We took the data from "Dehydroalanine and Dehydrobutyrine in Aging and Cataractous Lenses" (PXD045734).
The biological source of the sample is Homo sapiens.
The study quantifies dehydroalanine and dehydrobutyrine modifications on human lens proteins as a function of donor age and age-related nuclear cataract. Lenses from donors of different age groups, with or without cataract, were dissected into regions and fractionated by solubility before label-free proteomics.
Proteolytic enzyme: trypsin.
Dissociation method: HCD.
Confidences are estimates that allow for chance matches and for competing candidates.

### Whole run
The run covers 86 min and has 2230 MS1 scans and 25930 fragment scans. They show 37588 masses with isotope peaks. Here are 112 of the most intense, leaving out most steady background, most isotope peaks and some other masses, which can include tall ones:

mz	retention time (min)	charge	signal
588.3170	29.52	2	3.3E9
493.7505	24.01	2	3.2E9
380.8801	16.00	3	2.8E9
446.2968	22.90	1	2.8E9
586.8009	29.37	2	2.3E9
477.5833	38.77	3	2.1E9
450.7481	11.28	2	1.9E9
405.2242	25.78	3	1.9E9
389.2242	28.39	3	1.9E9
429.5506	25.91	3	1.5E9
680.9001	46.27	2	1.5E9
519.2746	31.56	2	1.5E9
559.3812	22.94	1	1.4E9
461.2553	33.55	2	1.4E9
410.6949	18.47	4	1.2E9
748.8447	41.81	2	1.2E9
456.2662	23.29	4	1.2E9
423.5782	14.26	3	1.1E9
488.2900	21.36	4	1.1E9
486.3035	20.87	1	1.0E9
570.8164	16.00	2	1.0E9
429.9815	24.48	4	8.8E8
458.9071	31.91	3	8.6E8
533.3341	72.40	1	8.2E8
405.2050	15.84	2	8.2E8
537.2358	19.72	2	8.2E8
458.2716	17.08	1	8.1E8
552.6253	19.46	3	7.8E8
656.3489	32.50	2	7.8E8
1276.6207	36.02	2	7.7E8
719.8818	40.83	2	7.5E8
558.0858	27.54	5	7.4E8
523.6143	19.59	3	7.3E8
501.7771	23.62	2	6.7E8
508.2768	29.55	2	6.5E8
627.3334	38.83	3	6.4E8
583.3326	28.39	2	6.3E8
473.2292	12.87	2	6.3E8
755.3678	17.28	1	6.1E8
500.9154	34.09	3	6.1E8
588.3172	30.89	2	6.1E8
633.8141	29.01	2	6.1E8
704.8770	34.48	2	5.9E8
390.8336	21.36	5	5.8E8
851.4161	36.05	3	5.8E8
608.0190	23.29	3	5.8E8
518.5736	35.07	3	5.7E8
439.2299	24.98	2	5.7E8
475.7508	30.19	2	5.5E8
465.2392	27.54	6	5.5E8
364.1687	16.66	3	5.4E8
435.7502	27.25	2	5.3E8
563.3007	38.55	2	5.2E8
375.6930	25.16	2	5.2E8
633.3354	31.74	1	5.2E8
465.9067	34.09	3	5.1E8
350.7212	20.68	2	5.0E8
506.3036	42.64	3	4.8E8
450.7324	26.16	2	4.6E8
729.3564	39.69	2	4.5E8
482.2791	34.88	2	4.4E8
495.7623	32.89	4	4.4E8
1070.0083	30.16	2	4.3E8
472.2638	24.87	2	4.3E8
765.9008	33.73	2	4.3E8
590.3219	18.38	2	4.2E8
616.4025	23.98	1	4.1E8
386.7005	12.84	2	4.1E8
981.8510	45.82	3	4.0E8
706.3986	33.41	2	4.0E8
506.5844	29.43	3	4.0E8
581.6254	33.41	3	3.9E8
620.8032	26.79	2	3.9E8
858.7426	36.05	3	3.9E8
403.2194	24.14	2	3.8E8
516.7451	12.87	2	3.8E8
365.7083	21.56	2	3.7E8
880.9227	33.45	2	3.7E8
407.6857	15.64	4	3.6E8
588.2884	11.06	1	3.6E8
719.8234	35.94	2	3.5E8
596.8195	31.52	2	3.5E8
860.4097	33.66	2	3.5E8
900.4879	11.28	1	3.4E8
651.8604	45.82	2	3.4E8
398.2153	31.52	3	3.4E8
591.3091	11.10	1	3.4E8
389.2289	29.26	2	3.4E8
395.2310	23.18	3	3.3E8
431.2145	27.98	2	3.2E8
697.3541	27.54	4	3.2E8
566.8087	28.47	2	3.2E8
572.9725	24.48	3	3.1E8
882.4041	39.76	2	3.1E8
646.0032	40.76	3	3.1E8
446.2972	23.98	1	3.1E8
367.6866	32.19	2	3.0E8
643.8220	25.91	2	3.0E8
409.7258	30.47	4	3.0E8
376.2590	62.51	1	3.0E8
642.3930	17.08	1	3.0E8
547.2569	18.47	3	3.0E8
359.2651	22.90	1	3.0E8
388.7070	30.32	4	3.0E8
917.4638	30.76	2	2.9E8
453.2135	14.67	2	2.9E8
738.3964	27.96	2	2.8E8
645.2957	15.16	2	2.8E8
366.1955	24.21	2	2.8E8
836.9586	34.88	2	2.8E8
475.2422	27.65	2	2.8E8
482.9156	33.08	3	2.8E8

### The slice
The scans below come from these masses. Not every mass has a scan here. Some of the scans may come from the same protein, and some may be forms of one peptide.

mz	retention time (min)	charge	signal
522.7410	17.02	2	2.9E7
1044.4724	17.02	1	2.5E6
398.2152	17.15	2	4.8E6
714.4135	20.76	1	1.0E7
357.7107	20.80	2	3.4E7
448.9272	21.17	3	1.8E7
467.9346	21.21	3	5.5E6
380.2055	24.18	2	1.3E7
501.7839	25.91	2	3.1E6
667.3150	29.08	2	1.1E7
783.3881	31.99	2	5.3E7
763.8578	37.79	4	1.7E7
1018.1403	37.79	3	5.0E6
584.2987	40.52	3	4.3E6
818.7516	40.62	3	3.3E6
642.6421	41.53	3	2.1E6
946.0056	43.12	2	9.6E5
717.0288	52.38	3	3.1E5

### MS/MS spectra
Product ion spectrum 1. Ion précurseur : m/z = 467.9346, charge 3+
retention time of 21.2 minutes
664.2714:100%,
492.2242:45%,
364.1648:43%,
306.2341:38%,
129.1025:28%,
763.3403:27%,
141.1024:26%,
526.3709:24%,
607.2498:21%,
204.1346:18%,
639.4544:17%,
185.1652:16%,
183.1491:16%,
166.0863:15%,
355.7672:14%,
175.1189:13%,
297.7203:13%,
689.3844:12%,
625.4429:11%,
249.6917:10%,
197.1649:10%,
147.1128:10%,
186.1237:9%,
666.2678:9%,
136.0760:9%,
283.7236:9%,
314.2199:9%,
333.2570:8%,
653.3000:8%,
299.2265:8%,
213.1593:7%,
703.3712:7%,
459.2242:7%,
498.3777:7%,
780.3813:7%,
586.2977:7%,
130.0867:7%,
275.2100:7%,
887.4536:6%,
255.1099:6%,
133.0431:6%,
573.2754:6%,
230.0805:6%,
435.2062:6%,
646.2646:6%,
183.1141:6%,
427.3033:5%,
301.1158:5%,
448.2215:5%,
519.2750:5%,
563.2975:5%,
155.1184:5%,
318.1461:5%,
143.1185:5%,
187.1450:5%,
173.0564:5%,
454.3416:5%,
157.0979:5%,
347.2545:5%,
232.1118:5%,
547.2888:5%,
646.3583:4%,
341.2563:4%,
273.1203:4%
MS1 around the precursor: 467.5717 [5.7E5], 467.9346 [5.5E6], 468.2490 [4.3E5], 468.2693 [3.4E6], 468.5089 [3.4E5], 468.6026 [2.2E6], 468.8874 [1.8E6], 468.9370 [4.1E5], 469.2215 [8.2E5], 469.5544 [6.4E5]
Candidate: (cam)-KKLVIVGDGAC(cam)GK
How sure: 0.75
Alternative assignments: KK(cam)LVIVGDGAC(cam)GK, probability 0.10; K(cam)KLVIVGDGAC(cam)GK, probability 0.05
Localization is not certain.
Source protein: Transforming protein RhoA (RHOA, P61586) (or a close relative)
Fragment ions, assuming the first: 664.27 [y7+] | 492.22 [y5+] | 364.16 [y3+] | 129.10 [y1-H2O+] | 763.34 [y8+] | 526.37 [b4+] | 607.25 [y6+] | 204.13 [y2+] | 639.45 [b5+] | 185.17 [int(LV-CO)] | 147.11 [y1+] | 186.12 [b1+] | 314.22 [b2+] | 213.16 [int(LV)] | 498.38 [a4+] | 130.09 [y1-NH3+] | 133.04 [C(cam) immonium] | 435.21 [y4+] | 646.26 [y7-H2O+] | 427.30 [b3+] | 301.12 [int(GDGA)] | 173.06 [int(GD)] | 454.34 [int(KLVI)] | 157.10 [int(VG)] | 341.26 [int(KLV)]

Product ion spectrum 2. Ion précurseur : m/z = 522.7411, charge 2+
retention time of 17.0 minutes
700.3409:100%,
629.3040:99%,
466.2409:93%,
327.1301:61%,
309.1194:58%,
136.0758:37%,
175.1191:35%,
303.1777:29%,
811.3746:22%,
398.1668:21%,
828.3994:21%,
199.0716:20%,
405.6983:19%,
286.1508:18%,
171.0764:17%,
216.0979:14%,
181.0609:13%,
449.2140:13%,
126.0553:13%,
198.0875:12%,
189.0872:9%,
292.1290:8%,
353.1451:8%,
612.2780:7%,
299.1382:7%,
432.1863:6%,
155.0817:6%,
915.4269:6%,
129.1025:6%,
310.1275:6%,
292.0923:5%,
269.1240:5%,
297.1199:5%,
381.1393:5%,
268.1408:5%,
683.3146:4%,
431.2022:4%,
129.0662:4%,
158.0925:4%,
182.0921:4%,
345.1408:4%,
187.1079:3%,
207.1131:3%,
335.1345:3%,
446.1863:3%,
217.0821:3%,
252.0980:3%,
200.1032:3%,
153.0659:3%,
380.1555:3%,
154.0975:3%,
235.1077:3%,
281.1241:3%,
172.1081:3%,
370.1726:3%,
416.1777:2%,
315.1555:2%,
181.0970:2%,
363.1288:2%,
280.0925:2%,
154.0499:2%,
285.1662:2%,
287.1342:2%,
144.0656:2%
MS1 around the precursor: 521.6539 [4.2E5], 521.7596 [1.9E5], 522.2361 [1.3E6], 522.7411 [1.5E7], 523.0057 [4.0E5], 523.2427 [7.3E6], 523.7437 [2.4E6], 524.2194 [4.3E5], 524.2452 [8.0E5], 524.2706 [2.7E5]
Candidate: ESQAYYQR
How sure: 0.99
Source protein: Major prion protein (PRNP, P04156)
Fragment ions: 700.34 [y5+] | 629.30 [y4+] | 466.24 [y3+] | 327.13 [b3-H2O+] | 136.08 [Y immonium] | 175.12 [y1+] | 303.18 [y2+] | 811.37 [y6-NH3+] | 398.17 [b4-H2O+] | 828.40 [y6+] | 199.07 [b2-H2O+] | 286.15 [y2-NH3+] | 216.10 [int(SQ)] | 449.21 [y3-NH3+] | 198.09 [int(SQ-H2O)] | 189.09 [a2+] | 292.13 [int(YQ)] | 612.28 [y4-NH3+] | 915.43 [y7+] | 269.12 [int(SQA-H2O)] | 683.31 [y5-NH3+] | 158.09 [y1-NH3+] | 345.14 [b3+] | 207.11 [int(AY-CO)] | 217.08 [b2+] | 200.10 [int(QA)] | 235.11 [int(AY)] | 172.11 [int(QA-CO)] | 416.18 [b4+] | 315.16 [y4++] | 285.17 [y2-H2O+] | 287.13 [int(SQA)]

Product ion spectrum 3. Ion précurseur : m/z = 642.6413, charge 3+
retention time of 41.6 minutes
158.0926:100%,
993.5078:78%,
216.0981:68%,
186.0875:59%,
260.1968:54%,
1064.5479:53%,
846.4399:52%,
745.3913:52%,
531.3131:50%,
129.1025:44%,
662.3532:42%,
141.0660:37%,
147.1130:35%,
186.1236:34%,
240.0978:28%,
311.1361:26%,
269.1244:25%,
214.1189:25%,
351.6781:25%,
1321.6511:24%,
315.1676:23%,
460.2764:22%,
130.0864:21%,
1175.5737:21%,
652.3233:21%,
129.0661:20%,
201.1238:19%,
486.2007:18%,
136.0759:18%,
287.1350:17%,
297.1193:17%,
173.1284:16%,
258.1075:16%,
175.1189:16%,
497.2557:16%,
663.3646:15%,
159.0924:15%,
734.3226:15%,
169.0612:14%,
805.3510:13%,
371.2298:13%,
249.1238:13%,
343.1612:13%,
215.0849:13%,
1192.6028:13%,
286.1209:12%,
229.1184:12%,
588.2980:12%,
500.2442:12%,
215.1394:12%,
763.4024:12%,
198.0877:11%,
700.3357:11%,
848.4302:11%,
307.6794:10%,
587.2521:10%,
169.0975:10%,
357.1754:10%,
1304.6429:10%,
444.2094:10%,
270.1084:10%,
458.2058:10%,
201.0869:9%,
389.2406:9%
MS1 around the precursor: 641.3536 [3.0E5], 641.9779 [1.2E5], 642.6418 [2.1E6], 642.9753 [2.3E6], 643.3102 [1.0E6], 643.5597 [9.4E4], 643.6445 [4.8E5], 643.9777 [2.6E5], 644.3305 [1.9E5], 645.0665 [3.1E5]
Candidate: no peptide assigned

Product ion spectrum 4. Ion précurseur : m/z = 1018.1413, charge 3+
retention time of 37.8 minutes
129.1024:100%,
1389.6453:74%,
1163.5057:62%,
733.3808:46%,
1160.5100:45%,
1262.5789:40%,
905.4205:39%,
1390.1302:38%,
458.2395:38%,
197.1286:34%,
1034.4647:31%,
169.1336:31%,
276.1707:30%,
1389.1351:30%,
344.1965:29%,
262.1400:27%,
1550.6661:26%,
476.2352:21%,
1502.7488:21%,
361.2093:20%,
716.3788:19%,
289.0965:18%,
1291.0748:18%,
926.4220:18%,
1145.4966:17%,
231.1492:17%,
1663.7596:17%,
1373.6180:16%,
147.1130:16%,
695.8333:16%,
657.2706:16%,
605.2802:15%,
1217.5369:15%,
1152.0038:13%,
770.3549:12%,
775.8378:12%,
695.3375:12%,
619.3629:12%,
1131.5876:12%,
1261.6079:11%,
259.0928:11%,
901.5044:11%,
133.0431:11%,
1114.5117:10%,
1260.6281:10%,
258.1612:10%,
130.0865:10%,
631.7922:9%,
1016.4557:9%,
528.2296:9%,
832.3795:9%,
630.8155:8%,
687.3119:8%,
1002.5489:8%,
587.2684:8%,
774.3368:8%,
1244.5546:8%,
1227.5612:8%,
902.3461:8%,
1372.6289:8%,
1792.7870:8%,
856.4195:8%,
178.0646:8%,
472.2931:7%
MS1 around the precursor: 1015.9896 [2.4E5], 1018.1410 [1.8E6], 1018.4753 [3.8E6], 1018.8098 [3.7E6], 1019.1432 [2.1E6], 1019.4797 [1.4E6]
Candidate: KFPVFNPATEEELC(cam)QVEEGDKEDVDK
How sure: 0.99
Source protein: Aldehyde dehydrogenase 1A1 (ALDH1A1, P00352)
Fragment ions: 129.10 [y1-H2O+] | 1389.65 [y24++ M+1] | 1163.51 [y10+] | 733.38 [y6+] | 1262.58 [y11+] | 905.42 [y8+] | 458.24 [int(PVFN)] | 197.13 [int(PV)] | 1034.46 [y9+] | 169.13 [int(PV-CO)] | 276.17 [b2+] | 1389.14 [y24++] | 344.20 [int(FPV)] | 262.14 [y2+] | 1550.67 [y13+] | 476.24 [y4+] | 1502.75 [b13+] | 361.21 [y3+] | 716.38 [b6-NH3+] | 289.10 [int(C(cam)Q)] | 1291.07 [y22++] | 926.42 [y24+++] | 1145.50 [y10-H2O+] | 1663.76 [y14+] | 1373.62 [y12-NH3+] | 147.11 [y1+] | 695.83 [b12++ M+1] | 657.27 [int(PATEEE)] | 605.28 [y5+] | 1217.54 [y21++] | 1152.00 [b20-NH3++] | 775.84 [y13++] | 695.34 [b12++] | 619.36 [b5+] | 1131.59 [b10+] | 259.09 [int(EE)] | 901.50 [b8+] | 133.04 [C(cam) immonium] | 1260.63 [b11+] | 258.16 [b2-H2O+] | 130.09 [y1-NH3+] | 631.79 [y11++] | 1016.46 [y9-H2O+] | 528.23 [int(PATEE)] | 832.38 [y14++] | 630.82 [b11++] | 687.31 [y12-NH3++] | 1002.55 [b9+] | 587.27 [y5-H2O+] | 1244.55 [y11-H2O+] | 1372.63 [b12-NH3+] | 1792.79 [y15+] | 472.29 [b4+]

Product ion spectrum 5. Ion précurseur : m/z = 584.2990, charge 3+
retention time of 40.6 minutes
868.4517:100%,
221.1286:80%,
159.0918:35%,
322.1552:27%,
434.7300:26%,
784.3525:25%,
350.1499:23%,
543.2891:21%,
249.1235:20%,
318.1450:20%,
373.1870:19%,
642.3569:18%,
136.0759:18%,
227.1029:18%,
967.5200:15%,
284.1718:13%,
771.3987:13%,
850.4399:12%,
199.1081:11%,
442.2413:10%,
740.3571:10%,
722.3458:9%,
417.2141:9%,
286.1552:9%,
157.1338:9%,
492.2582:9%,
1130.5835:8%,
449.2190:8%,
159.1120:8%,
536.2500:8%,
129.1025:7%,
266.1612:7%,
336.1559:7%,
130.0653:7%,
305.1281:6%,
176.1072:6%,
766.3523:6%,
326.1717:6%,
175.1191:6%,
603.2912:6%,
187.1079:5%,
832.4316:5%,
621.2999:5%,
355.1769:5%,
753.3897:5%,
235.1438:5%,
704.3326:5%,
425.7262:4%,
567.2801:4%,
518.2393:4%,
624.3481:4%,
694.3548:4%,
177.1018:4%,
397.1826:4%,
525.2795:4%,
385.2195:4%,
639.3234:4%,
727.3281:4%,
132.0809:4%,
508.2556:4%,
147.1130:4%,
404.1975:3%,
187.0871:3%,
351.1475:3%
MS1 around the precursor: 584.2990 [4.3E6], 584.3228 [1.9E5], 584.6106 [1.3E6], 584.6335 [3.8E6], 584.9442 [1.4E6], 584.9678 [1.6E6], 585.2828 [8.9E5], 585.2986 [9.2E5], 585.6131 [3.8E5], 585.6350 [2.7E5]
Candidate: TFSVWYVPEVTGTHK
How sure: 0.99
Source protein: Filamin-A (FLNA, P21333)
Fragment ions: 868.45 [y8+] | 221.13 [a2+] | 159.09 [W immonium] | 322.16 [int(WY-CO)] | 434.73 [y8++] | 350.15 [int(WY)] | 543.29 [y5+] | 249.12 [b2+] | 318.15 [b3-H2O+] | 373.19 [int(SVW)] | 642.36 [y6+] | 136.08 [Y immonium] | 227.10 [int(PE)] | 967.52 [y9+] | 284.17 [y2+] | 771.40 [y7+] | 850.44 [y8-H2O+] | 199.11 [int(PE-CO)] | 442.24 [y4+] | 417.21 [b4-H2O+] | 286.16 [int(VW)] | 1130.58 [y10+] | 449.22 [int(VWY)] | 159.11 [int(SV-CO)] | 536.25 [int(SVWY)] | 129.10 [y1-H2O+] | 266.16 [y2-H2O+] | 336.16 [b3+] | 766.35 [b6-H2O+] | 326.17 [int(VPE)] | 603.29 [b5-H2O+] | 187.11 [int(SV)] | 621.30 [b5+] | 355.18 [int(SVW-H2O)] | 753.39 [y7-H2O+] | 425.73 [y8-H2O++] | 624.35 [y6-H2O+] | 397.18 [int(TGTH)] | 525.28 [y5-H2O+] | 385.22 [y3+] | 147.11 [y1+]

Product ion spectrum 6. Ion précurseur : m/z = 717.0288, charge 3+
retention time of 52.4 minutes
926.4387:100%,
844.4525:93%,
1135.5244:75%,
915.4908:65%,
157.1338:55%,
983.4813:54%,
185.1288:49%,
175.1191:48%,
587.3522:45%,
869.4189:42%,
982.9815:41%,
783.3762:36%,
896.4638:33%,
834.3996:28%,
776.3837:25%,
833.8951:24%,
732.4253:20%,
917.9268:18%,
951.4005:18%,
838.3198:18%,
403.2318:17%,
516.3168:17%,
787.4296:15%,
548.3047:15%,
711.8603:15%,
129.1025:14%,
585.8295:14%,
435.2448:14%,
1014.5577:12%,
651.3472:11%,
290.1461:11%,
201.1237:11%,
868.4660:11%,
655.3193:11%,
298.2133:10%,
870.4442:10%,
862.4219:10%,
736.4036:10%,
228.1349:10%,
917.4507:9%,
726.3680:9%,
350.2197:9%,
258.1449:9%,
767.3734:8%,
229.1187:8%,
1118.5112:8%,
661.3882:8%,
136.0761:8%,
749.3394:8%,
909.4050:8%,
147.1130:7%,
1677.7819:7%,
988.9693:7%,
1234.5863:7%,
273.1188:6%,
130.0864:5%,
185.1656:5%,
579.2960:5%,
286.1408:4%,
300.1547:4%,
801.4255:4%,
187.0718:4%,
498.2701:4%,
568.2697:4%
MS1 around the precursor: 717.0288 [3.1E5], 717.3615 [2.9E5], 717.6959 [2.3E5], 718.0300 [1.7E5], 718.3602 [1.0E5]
Candidate: ALINADELASDVAGAEALLDR with a sodium ion in place of a proton (+21.982 Da) (unlocalised)
How sure: 0.90
Source protein: Spectrin alpha chain, non-erythrocytic 1 (SPTAN1, Q13813)
Fragment ions: 926.44 [y18++] | 844.45 [y8+] | 1135.52 [b11+] | 915.49 [y9+] | 157.13 [a2+] | 983.48 [y19++ M+1] | 185.13 [b2+] | 175.12 [y1+] | 587.35 [y5+] | 869.42 [y17++] | 982.98 [y19++] | 834.40 [y16++ M+1] | 776.38 [y15++] | 833.90 [y16++] | 917.93 [y18-NH3++] | 403.23 [y3+] | 516.32 [y4+] | 787.43 [y7+] | 1014.56 [y10+] | 290.15 [y2+] | 201.12 [int(LD-CO)] | 298.21 [b3+] | 862.42 [b8+] | 228.13 [int(IN)] | 767.37 [y15-H2O++] | 229.12 [int(LD)] | 749.34 [b7+] | 1234.59 [b12+] | 273.12 [y2-NH3+] | 286.14 [int(DVA)] | 187.07 [int(AD)]

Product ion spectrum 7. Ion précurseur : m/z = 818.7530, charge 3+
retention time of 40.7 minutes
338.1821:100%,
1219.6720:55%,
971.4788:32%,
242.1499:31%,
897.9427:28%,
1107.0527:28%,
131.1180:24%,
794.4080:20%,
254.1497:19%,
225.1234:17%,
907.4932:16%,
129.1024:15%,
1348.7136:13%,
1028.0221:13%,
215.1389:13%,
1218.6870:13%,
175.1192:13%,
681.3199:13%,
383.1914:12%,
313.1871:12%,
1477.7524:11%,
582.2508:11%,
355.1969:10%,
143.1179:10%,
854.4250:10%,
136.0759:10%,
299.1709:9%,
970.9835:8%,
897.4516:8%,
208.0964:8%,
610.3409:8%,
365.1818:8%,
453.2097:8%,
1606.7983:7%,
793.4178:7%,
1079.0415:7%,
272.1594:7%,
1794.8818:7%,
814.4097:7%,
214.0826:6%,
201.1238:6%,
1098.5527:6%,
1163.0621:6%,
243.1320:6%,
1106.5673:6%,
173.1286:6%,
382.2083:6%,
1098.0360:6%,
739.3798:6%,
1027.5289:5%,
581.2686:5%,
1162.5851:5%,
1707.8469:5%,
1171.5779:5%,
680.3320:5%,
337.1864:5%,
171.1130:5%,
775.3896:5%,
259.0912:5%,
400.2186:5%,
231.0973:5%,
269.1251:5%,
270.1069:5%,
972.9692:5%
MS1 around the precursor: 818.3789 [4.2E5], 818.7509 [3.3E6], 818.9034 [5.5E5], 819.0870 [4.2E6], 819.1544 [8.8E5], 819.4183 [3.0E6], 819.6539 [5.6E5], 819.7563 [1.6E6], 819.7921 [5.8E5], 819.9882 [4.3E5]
Candidate: LQGTLFSTEEEPSKLLVQ(deam)N(deam)YR
How sure: 0.95
Source protein: Carbonic anhydrase 14 (CA14, Q9ULX7)
Fragment ions: 338.18 [y2+] | 1219.67 [y10+] | 971.48 [y16++] | 242.15 [b2+] | 897.94 [y15++] | 1107.05 [y19++] | 794.41 [y6+] | 254.15 [int(GTL-H2O)] | 225.12 [b2-NH3+] | 907.49 [y7+] | 1348.71 [y11+] | 1028.02 [y17++] | 215.14 [int(TL)] | 175.12 [y1+] | 681.32 [y5+] | 383.19 [b4-NH3+] | 313.19 [int(PSK)] | 1477.75 [y12+] | 582.25 [y4+] | 854.43 [y14++] | 136.08 [Y immonium] | 299.17 [b3+] | 610.34 [y10++] | 453.21 [y3+] | 1606.80 [y13+] | 272.16 [int(GTL)] | 1794.88 [y15+] | 1098.55 [y19-NH3++] | 382.21 [b4-H2O+] | 1098.04 [y19-H2O++] | 739.38 [y12++] | 1707.85 [y14+] | 259.09 [int(EE)] | 400.22 [b4+] | 231.10 [int(TE)]

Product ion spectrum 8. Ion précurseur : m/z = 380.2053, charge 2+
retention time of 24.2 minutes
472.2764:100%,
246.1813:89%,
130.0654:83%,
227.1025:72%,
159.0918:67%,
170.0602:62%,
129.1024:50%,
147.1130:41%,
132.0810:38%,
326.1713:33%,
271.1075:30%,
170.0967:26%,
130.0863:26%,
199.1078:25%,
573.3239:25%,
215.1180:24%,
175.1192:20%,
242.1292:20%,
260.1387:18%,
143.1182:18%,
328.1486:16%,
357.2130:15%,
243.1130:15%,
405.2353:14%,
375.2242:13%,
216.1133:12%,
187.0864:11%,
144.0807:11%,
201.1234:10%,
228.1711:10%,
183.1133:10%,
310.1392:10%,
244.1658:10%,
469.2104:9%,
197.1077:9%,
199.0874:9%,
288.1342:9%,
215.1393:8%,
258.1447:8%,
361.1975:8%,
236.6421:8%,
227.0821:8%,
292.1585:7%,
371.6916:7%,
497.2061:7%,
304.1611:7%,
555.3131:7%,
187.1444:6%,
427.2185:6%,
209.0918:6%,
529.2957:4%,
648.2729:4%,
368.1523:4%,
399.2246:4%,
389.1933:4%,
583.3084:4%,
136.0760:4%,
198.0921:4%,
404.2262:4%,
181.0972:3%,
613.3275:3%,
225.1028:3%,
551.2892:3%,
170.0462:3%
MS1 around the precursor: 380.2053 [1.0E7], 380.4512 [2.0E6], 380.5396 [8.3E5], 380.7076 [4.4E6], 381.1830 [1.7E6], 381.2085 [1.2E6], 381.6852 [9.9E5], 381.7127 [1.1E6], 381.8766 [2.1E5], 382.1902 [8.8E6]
Candidate: no reliable match

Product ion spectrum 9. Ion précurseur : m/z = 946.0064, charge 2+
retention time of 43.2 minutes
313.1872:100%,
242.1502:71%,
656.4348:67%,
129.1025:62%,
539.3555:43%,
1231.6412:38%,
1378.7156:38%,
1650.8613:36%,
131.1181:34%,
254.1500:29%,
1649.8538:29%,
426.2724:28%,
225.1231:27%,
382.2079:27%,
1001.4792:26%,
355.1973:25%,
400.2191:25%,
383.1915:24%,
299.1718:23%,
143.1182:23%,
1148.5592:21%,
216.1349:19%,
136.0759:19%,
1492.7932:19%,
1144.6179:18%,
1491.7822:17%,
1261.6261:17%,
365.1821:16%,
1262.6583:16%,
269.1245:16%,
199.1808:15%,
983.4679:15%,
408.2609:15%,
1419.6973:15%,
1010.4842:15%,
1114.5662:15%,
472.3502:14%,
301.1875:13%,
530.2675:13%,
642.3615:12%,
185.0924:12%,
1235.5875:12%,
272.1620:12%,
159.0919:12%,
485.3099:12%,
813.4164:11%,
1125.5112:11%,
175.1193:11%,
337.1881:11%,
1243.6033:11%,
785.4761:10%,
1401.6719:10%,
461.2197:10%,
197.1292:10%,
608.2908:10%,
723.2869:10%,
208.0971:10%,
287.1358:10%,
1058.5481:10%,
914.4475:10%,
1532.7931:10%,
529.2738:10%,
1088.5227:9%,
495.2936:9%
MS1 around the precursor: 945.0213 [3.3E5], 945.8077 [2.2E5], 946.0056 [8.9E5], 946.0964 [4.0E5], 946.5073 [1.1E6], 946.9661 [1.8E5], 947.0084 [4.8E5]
Relative to scan 7, this peptide measures about 563.24 Da lighter. Recurring here: scan 7's b2+, b3+ and b4+. Shifted by that mass: scan 7's y10+ to 656.43 (y6+ here), y11+ to 785.48 (y7+ here), y14+ to 1144.62 (y10+ here), y15+ to 1231.64 (y11+ here).
Candidate: LQGTLFSTEEEPSKLLV
How sure: 0.99
Source protein: Carbonic anhydrase 14 (CA14, Q9ULX7)
Fragment ions: 313.19 [int(PSK)] | 242.15 [b2+] | 656.43 [y6+] | 539.36 [int(PSKLL)] | 1231.64 [y11+] | 1378.72 [y12+] | 1650.86 [y15+ M+1] | 254.15 [int(GTL-H2O)] | 1649.85 [y15+] | 426.27 [int(PSKL)] | 225.12 [b2-NH3+] | 382.21 [b4-H2O+] | 400.22 [b4+] | 383.19 [b4-NH3+] | 299.17 [b3+] | 1492.79 [y13+ M+1] | 1144.62 [y10+] | 1491.78 [y13+] | 269.12 [int(QGT-H2O)] | 472.35 [y4+] | 642.36 [b6-H2O+] | 1235.59 [b11+] | 272.16 [int(GTL)] | 785.48 [y7+] | 287.14 [int(QGT)] | 1088.52 [b10-H2O+] | 495.29 [b5-H2O+]

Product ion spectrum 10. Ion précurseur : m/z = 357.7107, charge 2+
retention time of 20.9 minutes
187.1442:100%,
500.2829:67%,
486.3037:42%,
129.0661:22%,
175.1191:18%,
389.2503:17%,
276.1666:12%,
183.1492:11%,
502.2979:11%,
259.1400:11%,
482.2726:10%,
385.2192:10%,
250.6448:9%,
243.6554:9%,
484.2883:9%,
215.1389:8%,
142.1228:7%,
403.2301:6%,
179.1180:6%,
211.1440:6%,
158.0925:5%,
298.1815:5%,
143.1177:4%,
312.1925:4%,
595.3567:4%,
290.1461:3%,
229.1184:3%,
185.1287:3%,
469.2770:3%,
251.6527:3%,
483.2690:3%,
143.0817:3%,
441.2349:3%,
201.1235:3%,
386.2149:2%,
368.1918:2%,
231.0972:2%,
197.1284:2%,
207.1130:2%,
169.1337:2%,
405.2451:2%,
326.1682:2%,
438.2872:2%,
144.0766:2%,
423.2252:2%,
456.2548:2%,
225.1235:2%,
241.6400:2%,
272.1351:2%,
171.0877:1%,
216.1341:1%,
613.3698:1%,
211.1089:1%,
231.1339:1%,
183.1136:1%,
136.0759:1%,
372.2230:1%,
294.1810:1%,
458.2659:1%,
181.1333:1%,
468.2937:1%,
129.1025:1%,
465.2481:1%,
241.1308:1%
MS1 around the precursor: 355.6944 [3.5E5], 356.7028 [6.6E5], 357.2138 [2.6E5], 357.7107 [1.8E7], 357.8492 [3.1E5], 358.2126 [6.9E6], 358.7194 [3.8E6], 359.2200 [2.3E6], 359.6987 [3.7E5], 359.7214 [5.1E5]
Candidate: TLPAGQK
How sure: 0.85
Alternative assignments: other, probability 0.15
Source protein: PH and SEC7 domain-containing protein 3 (PSD3, Q9NYI0) (or a close relative)
Fragment ions: 187.14 [a2+] | 500.28 [y5+] | 129.07 [int(AG)] | 183.15 [int(LP-CO)] | 385.22 [y4-H2O+] | 250.64 [y5++] | 215.14 [b2+] | 403.23 [y4+] | 211.14 [int(LP)] | 312.19 [b3+] | 197.13 [b2-H2O+] | 613.37 [y6+] | 294.18 [b3-H2O+] | 129.10 [y1-H2O+]

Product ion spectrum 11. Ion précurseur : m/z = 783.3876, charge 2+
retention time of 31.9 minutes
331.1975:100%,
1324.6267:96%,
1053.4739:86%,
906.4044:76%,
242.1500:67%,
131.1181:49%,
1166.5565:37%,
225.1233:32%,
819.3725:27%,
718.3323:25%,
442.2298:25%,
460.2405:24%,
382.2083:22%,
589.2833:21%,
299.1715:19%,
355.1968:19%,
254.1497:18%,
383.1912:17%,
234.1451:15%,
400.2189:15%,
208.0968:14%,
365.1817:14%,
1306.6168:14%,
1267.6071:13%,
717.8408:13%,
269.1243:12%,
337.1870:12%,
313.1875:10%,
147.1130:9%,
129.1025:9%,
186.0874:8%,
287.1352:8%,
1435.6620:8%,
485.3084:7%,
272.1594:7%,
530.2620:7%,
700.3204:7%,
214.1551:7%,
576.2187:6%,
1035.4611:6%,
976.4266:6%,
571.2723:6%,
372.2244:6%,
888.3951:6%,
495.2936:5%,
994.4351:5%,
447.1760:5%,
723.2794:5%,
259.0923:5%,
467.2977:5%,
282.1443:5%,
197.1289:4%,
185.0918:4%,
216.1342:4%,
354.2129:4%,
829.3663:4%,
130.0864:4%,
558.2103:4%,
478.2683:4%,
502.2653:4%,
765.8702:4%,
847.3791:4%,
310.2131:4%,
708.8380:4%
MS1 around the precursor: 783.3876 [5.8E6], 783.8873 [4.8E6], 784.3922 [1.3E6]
Against scan 9, this peptide measures about 325.24 Da lighter. Recurring here: scan 9's b2+, b3+ and b4+. Shifted by that mass: scan 9's y4+ to 147.11 (y1+ here), y6+ to 331.20 (y3+ here), y7+ to 460.24 (y4+ here), y10+ to 819.37 (y7+ here), y11+ to 906.40 (y8+ here).
Candidate: LQGTLFSTEEEPSK
How sure: 0.99
Source protein: Carbonic anhydrase 14 (CA14, Q9ULX7)
Fragment ions: 331.20 [y3+] | 1324.63 [y12+] | 1053.47 [y9+] | 906.40 [y8+] | 242.15 [b2+] | 1166.56 [y10+] | 225.12 [b2-NH3+] | 819.37 [y7+] | 718.33 [y6+] | 442.23 [y4-H2O+] | 460.24 [y4+] | 382.21 [b4-H2O+] | 589.28 [y5+] | 299.17 [b3+] | 254.15 [int(GTL-H2O)] | 383.19 [b4-NH3+] | 234.15 [y2+] | 400.22 [b4+] | 1306.62 [y12-H2O+] | 1267.61 [y11+] | 717.84 [y13-H2O++] | 269.12 [int(QGT-H2O)] | 313.19 [y3-H2O+] | 147.11 [y1+] | 129.10 [y1-H2O+] | 186.09 [int(QG)] | 287.14 [int(QGT)] | 1435.66 [y13-NH3+] | 272.16 [int(GTL)] | 700.32 [y6-H2O+] | 214.16 [a2+] | 1035.46 [y9-H2O+] | 571.27 [y5-H2O+] | 372.22 [a4+] | 888.40 [y8-H2O+] | 495.29 [b5-H2O+] | 447.18 [int(STEE)] | 259.09 [int(EE)] | 282.14 [b3-NH3+] | 185.09 [int(PS)] | 216.13 [y2-H2O+] | 130.09 [y1-NH3+]

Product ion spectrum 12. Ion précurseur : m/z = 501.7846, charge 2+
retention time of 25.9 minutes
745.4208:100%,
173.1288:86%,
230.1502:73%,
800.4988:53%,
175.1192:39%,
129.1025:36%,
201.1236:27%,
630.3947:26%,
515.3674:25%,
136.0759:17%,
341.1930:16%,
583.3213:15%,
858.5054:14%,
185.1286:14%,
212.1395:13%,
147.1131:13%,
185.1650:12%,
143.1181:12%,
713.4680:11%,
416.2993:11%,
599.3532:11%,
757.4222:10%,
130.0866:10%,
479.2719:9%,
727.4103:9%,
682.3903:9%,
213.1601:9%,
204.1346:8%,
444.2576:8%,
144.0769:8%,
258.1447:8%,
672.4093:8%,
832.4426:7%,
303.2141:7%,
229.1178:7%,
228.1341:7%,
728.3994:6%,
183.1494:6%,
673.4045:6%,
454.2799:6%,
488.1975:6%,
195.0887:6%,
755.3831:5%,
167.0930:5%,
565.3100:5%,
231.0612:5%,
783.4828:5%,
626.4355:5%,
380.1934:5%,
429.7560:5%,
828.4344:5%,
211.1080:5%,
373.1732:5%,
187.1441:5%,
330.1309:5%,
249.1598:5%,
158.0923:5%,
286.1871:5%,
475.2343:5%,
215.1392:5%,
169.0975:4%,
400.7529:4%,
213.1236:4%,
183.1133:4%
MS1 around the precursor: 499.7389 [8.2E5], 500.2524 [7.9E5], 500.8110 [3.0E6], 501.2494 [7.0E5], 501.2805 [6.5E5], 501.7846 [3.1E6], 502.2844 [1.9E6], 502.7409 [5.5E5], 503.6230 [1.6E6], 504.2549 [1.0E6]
Candidate: (cam)-SLDDVIKR
How sure: 0.80
Alternative assignments: other, probability 0.20
Source protein: Aldehyde dehydrogenase 1A1 (ALDH1A1, P00352), if the peptide is right
Fragment ions: 745.42 [y6+] | 230.15 [a2+] | 175.12 [y1+] | 630.39 [y5+] | 515.37 [y4+] | 858.51 [y7+] | 416.30 [y3+] | 727.41 [y6-H2O+] | 258.14 [b2+] | 303.21 [y2+] | 728.40 [y6-NH3+] | 488.20 [b4+] | 429.76 [y7++] | 373.17 [b3+] | 330.13 [int(DDV)] | 158.09 [y1-NH3+] | 286.19 [y2-NH3+]

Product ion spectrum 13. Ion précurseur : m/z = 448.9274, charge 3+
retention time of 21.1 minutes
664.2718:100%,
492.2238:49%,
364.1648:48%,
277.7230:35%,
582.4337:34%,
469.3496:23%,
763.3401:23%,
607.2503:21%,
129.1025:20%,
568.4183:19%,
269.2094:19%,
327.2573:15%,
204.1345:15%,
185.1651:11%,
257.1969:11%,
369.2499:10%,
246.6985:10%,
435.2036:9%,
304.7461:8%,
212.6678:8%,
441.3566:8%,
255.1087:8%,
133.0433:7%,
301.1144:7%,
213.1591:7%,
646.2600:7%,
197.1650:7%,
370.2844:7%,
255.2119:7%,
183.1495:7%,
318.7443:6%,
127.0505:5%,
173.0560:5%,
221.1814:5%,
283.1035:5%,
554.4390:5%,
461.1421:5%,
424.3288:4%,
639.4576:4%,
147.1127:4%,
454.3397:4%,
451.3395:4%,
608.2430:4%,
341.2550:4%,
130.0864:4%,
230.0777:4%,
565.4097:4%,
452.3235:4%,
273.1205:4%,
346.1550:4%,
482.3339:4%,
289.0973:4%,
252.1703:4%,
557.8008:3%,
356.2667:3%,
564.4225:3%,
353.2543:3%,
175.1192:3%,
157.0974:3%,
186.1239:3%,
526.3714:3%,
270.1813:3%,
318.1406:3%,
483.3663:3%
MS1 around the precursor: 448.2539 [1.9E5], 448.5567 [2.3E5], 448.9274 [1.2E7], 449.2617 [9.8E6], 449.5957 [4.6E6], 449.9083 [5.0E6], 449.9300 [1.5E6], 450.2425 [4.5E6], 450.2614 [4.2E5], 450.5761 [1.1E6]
Candidate: KKLVIVGDGAC(cam)GK
How sure: 0.99
Source protein: Transforming protein RhoA (RHOA, P61586) (or a close relative)
Fragment ions: 664.27 [y7+] | 492.22 [y5+] | 364.16 [y3+] | 582.43 [b5+] | 469.35 [b4+] | 763.34 [y8+] | 607.25 [y6+] | 129.10 [b2++] | 204.13 [y2+] | 185.17 [int(LV-CO)] | 257.20 [b2+] | 369.25 [int(VIVG)] | 435.20 [y4+] | 441.36 [a4+] | 133.04 [C(cam) immonium] | 301.11 [int(GDGA)] | 213.16 [int(LV)] | 646.26 [y7-H2O+] | 370.28 [b3+] | 173.06 [int(GD)] | 554.44 [a5+] | 147.11 [y1+] | 454.34 [int(KLVI)] | 451.34 [b4-H2O+] | 341.26 [b6++] | 130.09 [y1-NH3+] | 230.08 [int(GDG)] | 565.41 [b5-NH3+] | 452.32 [b4-NH3+] | 346.16 [y3-H2O+] | 289.10 [int(GAC(cam))] | 564.42 [b5-H2O+] | 353.25 [b3-NH3+] | 157.10 [int(VG)] | 186.12 [y2-H2O+] | 270.18 [int(IVG)]

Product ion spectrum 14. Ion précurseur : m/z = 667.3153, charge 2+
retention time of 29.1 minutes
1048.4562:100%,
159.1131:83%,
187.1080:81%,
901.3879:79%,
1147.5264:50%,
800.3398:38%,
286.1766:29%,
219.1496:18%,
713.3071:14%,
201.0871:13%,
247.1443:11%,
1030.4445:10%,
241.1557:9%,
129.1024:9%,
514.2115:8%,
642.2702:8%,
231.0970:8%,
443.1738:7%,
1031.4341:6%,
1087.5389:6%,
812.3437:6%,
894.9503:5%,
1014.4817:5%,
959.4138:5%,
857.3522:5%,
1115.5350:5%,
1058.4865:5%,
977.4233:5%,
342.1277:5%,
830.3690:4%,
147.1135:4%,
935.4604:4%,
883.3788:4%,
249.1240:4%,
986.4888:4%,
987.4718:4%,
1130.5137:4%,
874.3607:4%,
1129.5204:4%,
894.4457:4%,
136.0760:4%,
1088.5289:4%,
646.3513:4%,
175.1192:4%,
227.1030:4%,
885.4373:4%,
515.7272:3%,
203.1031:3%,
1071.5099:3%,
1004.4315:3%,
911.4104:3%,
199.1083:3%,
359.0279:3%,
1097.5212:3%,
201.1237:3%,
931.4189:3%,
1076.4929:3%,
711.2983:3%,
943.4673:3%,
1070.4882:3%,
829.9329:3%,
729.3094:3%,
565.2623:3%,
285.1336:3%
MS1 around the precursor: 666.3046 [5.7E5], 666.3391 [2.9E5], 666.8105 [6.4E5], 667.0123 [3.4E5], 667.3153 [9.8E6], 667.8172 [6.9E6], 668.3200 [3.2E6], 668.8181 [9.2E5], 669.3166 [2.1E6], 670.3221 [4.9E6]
Candidate: SVVFTSAQATTEA plus a sodium ion in place of a proton (+21.982 Da), site not determined
How sure: 0.90
Source protein: Carbonic anhydrase 14 (CA14, Q9ULX7)
Fragment ions: 1048.46 [y10+] | 159.11 [a2+] | 187.11 [b2+] | 901.39 [y9+] | 1147.53 [y11+] | 800.34 [y8+] | 286.18 [b3+] | 219.15 [int(VF-CO)] | 713.31 [y7+] | 247.14 [int(VF)] | 1030.44 [y10-H2O+] | 514.21 [y5+] | 642.27 [y6+] | 443.17 [y4+] | 1031.43 [y10-NH3+] | 342.13 [y3+] | 883.38 [y9-H2O+] | 249.12 [int(FT)] | 1129.52 [y11-H2O+] | 203.10 [int(TT)]

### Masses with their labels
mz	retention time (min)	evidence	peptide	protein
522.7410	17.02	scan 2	ESQAYYQR	PRNP
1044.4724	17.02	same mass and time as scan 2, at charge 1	ESQAYYQR	PRNP
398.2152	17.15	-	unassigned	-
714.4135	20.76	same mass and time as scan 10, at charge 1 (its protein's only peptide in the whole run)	TLPAGQK	PSD3 (or a close relative) (rests on one peptide)
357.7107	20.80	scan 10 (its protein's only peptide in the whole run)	TLPAGQK	PSD3 (or a close relative) (rests on one peptide)
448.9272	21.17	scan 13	KKLVIVGDGAC(cam)GK	RHOA (or a close relative)
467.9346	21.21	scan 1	(cam)-KKLVIVGDGAC(cam)GK (site uncertain)	RHOA (or a close relative)
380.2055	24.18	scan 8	unassigned	-
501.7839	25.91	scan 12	(cam)-SLDDVIKR (uncertain)	ALDH1A1, if the peptide is right
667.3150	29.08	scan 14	SVVFTSAQATTEA, carrying a sodium ion in place of a proton (+21.982 Da) at an undetermined site	CA14
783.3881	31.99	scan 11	LQGTLFSTEEEPSK	CA14
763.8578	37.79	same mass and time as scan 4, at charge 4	KFPVFNPATEEELC(cam)QVEEGDKEDVDK	ALDH1A1
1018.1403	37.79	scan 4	KFPVFNPATEEELC(cam)QVEEGDKEDVDK	ALDH1A1
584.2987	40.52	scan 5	TFSVWYVPEVTGTHK	FLNA
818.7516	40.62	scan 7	LQGTLFSTEEEPSKLLVQ(deam)N(deam)YR	CA14
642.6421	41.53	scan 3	unassigned	-
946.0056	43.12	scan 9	LQGTLFSTEEEPSKLLV	CA14
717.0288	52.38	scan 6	ALINADELASDVAGAEALLDR and a sodium ion in place of a proton (+21.982 Da), position not fixed by the fragments	SPTAN1

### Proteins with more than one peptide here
- Scans 7, 9, 11 and 14: 4 peptides of Carbonic anhydrase 14 (CA14, Q9ULX7). These scans cover residues 244-264 and 325-337 of its 337 residues.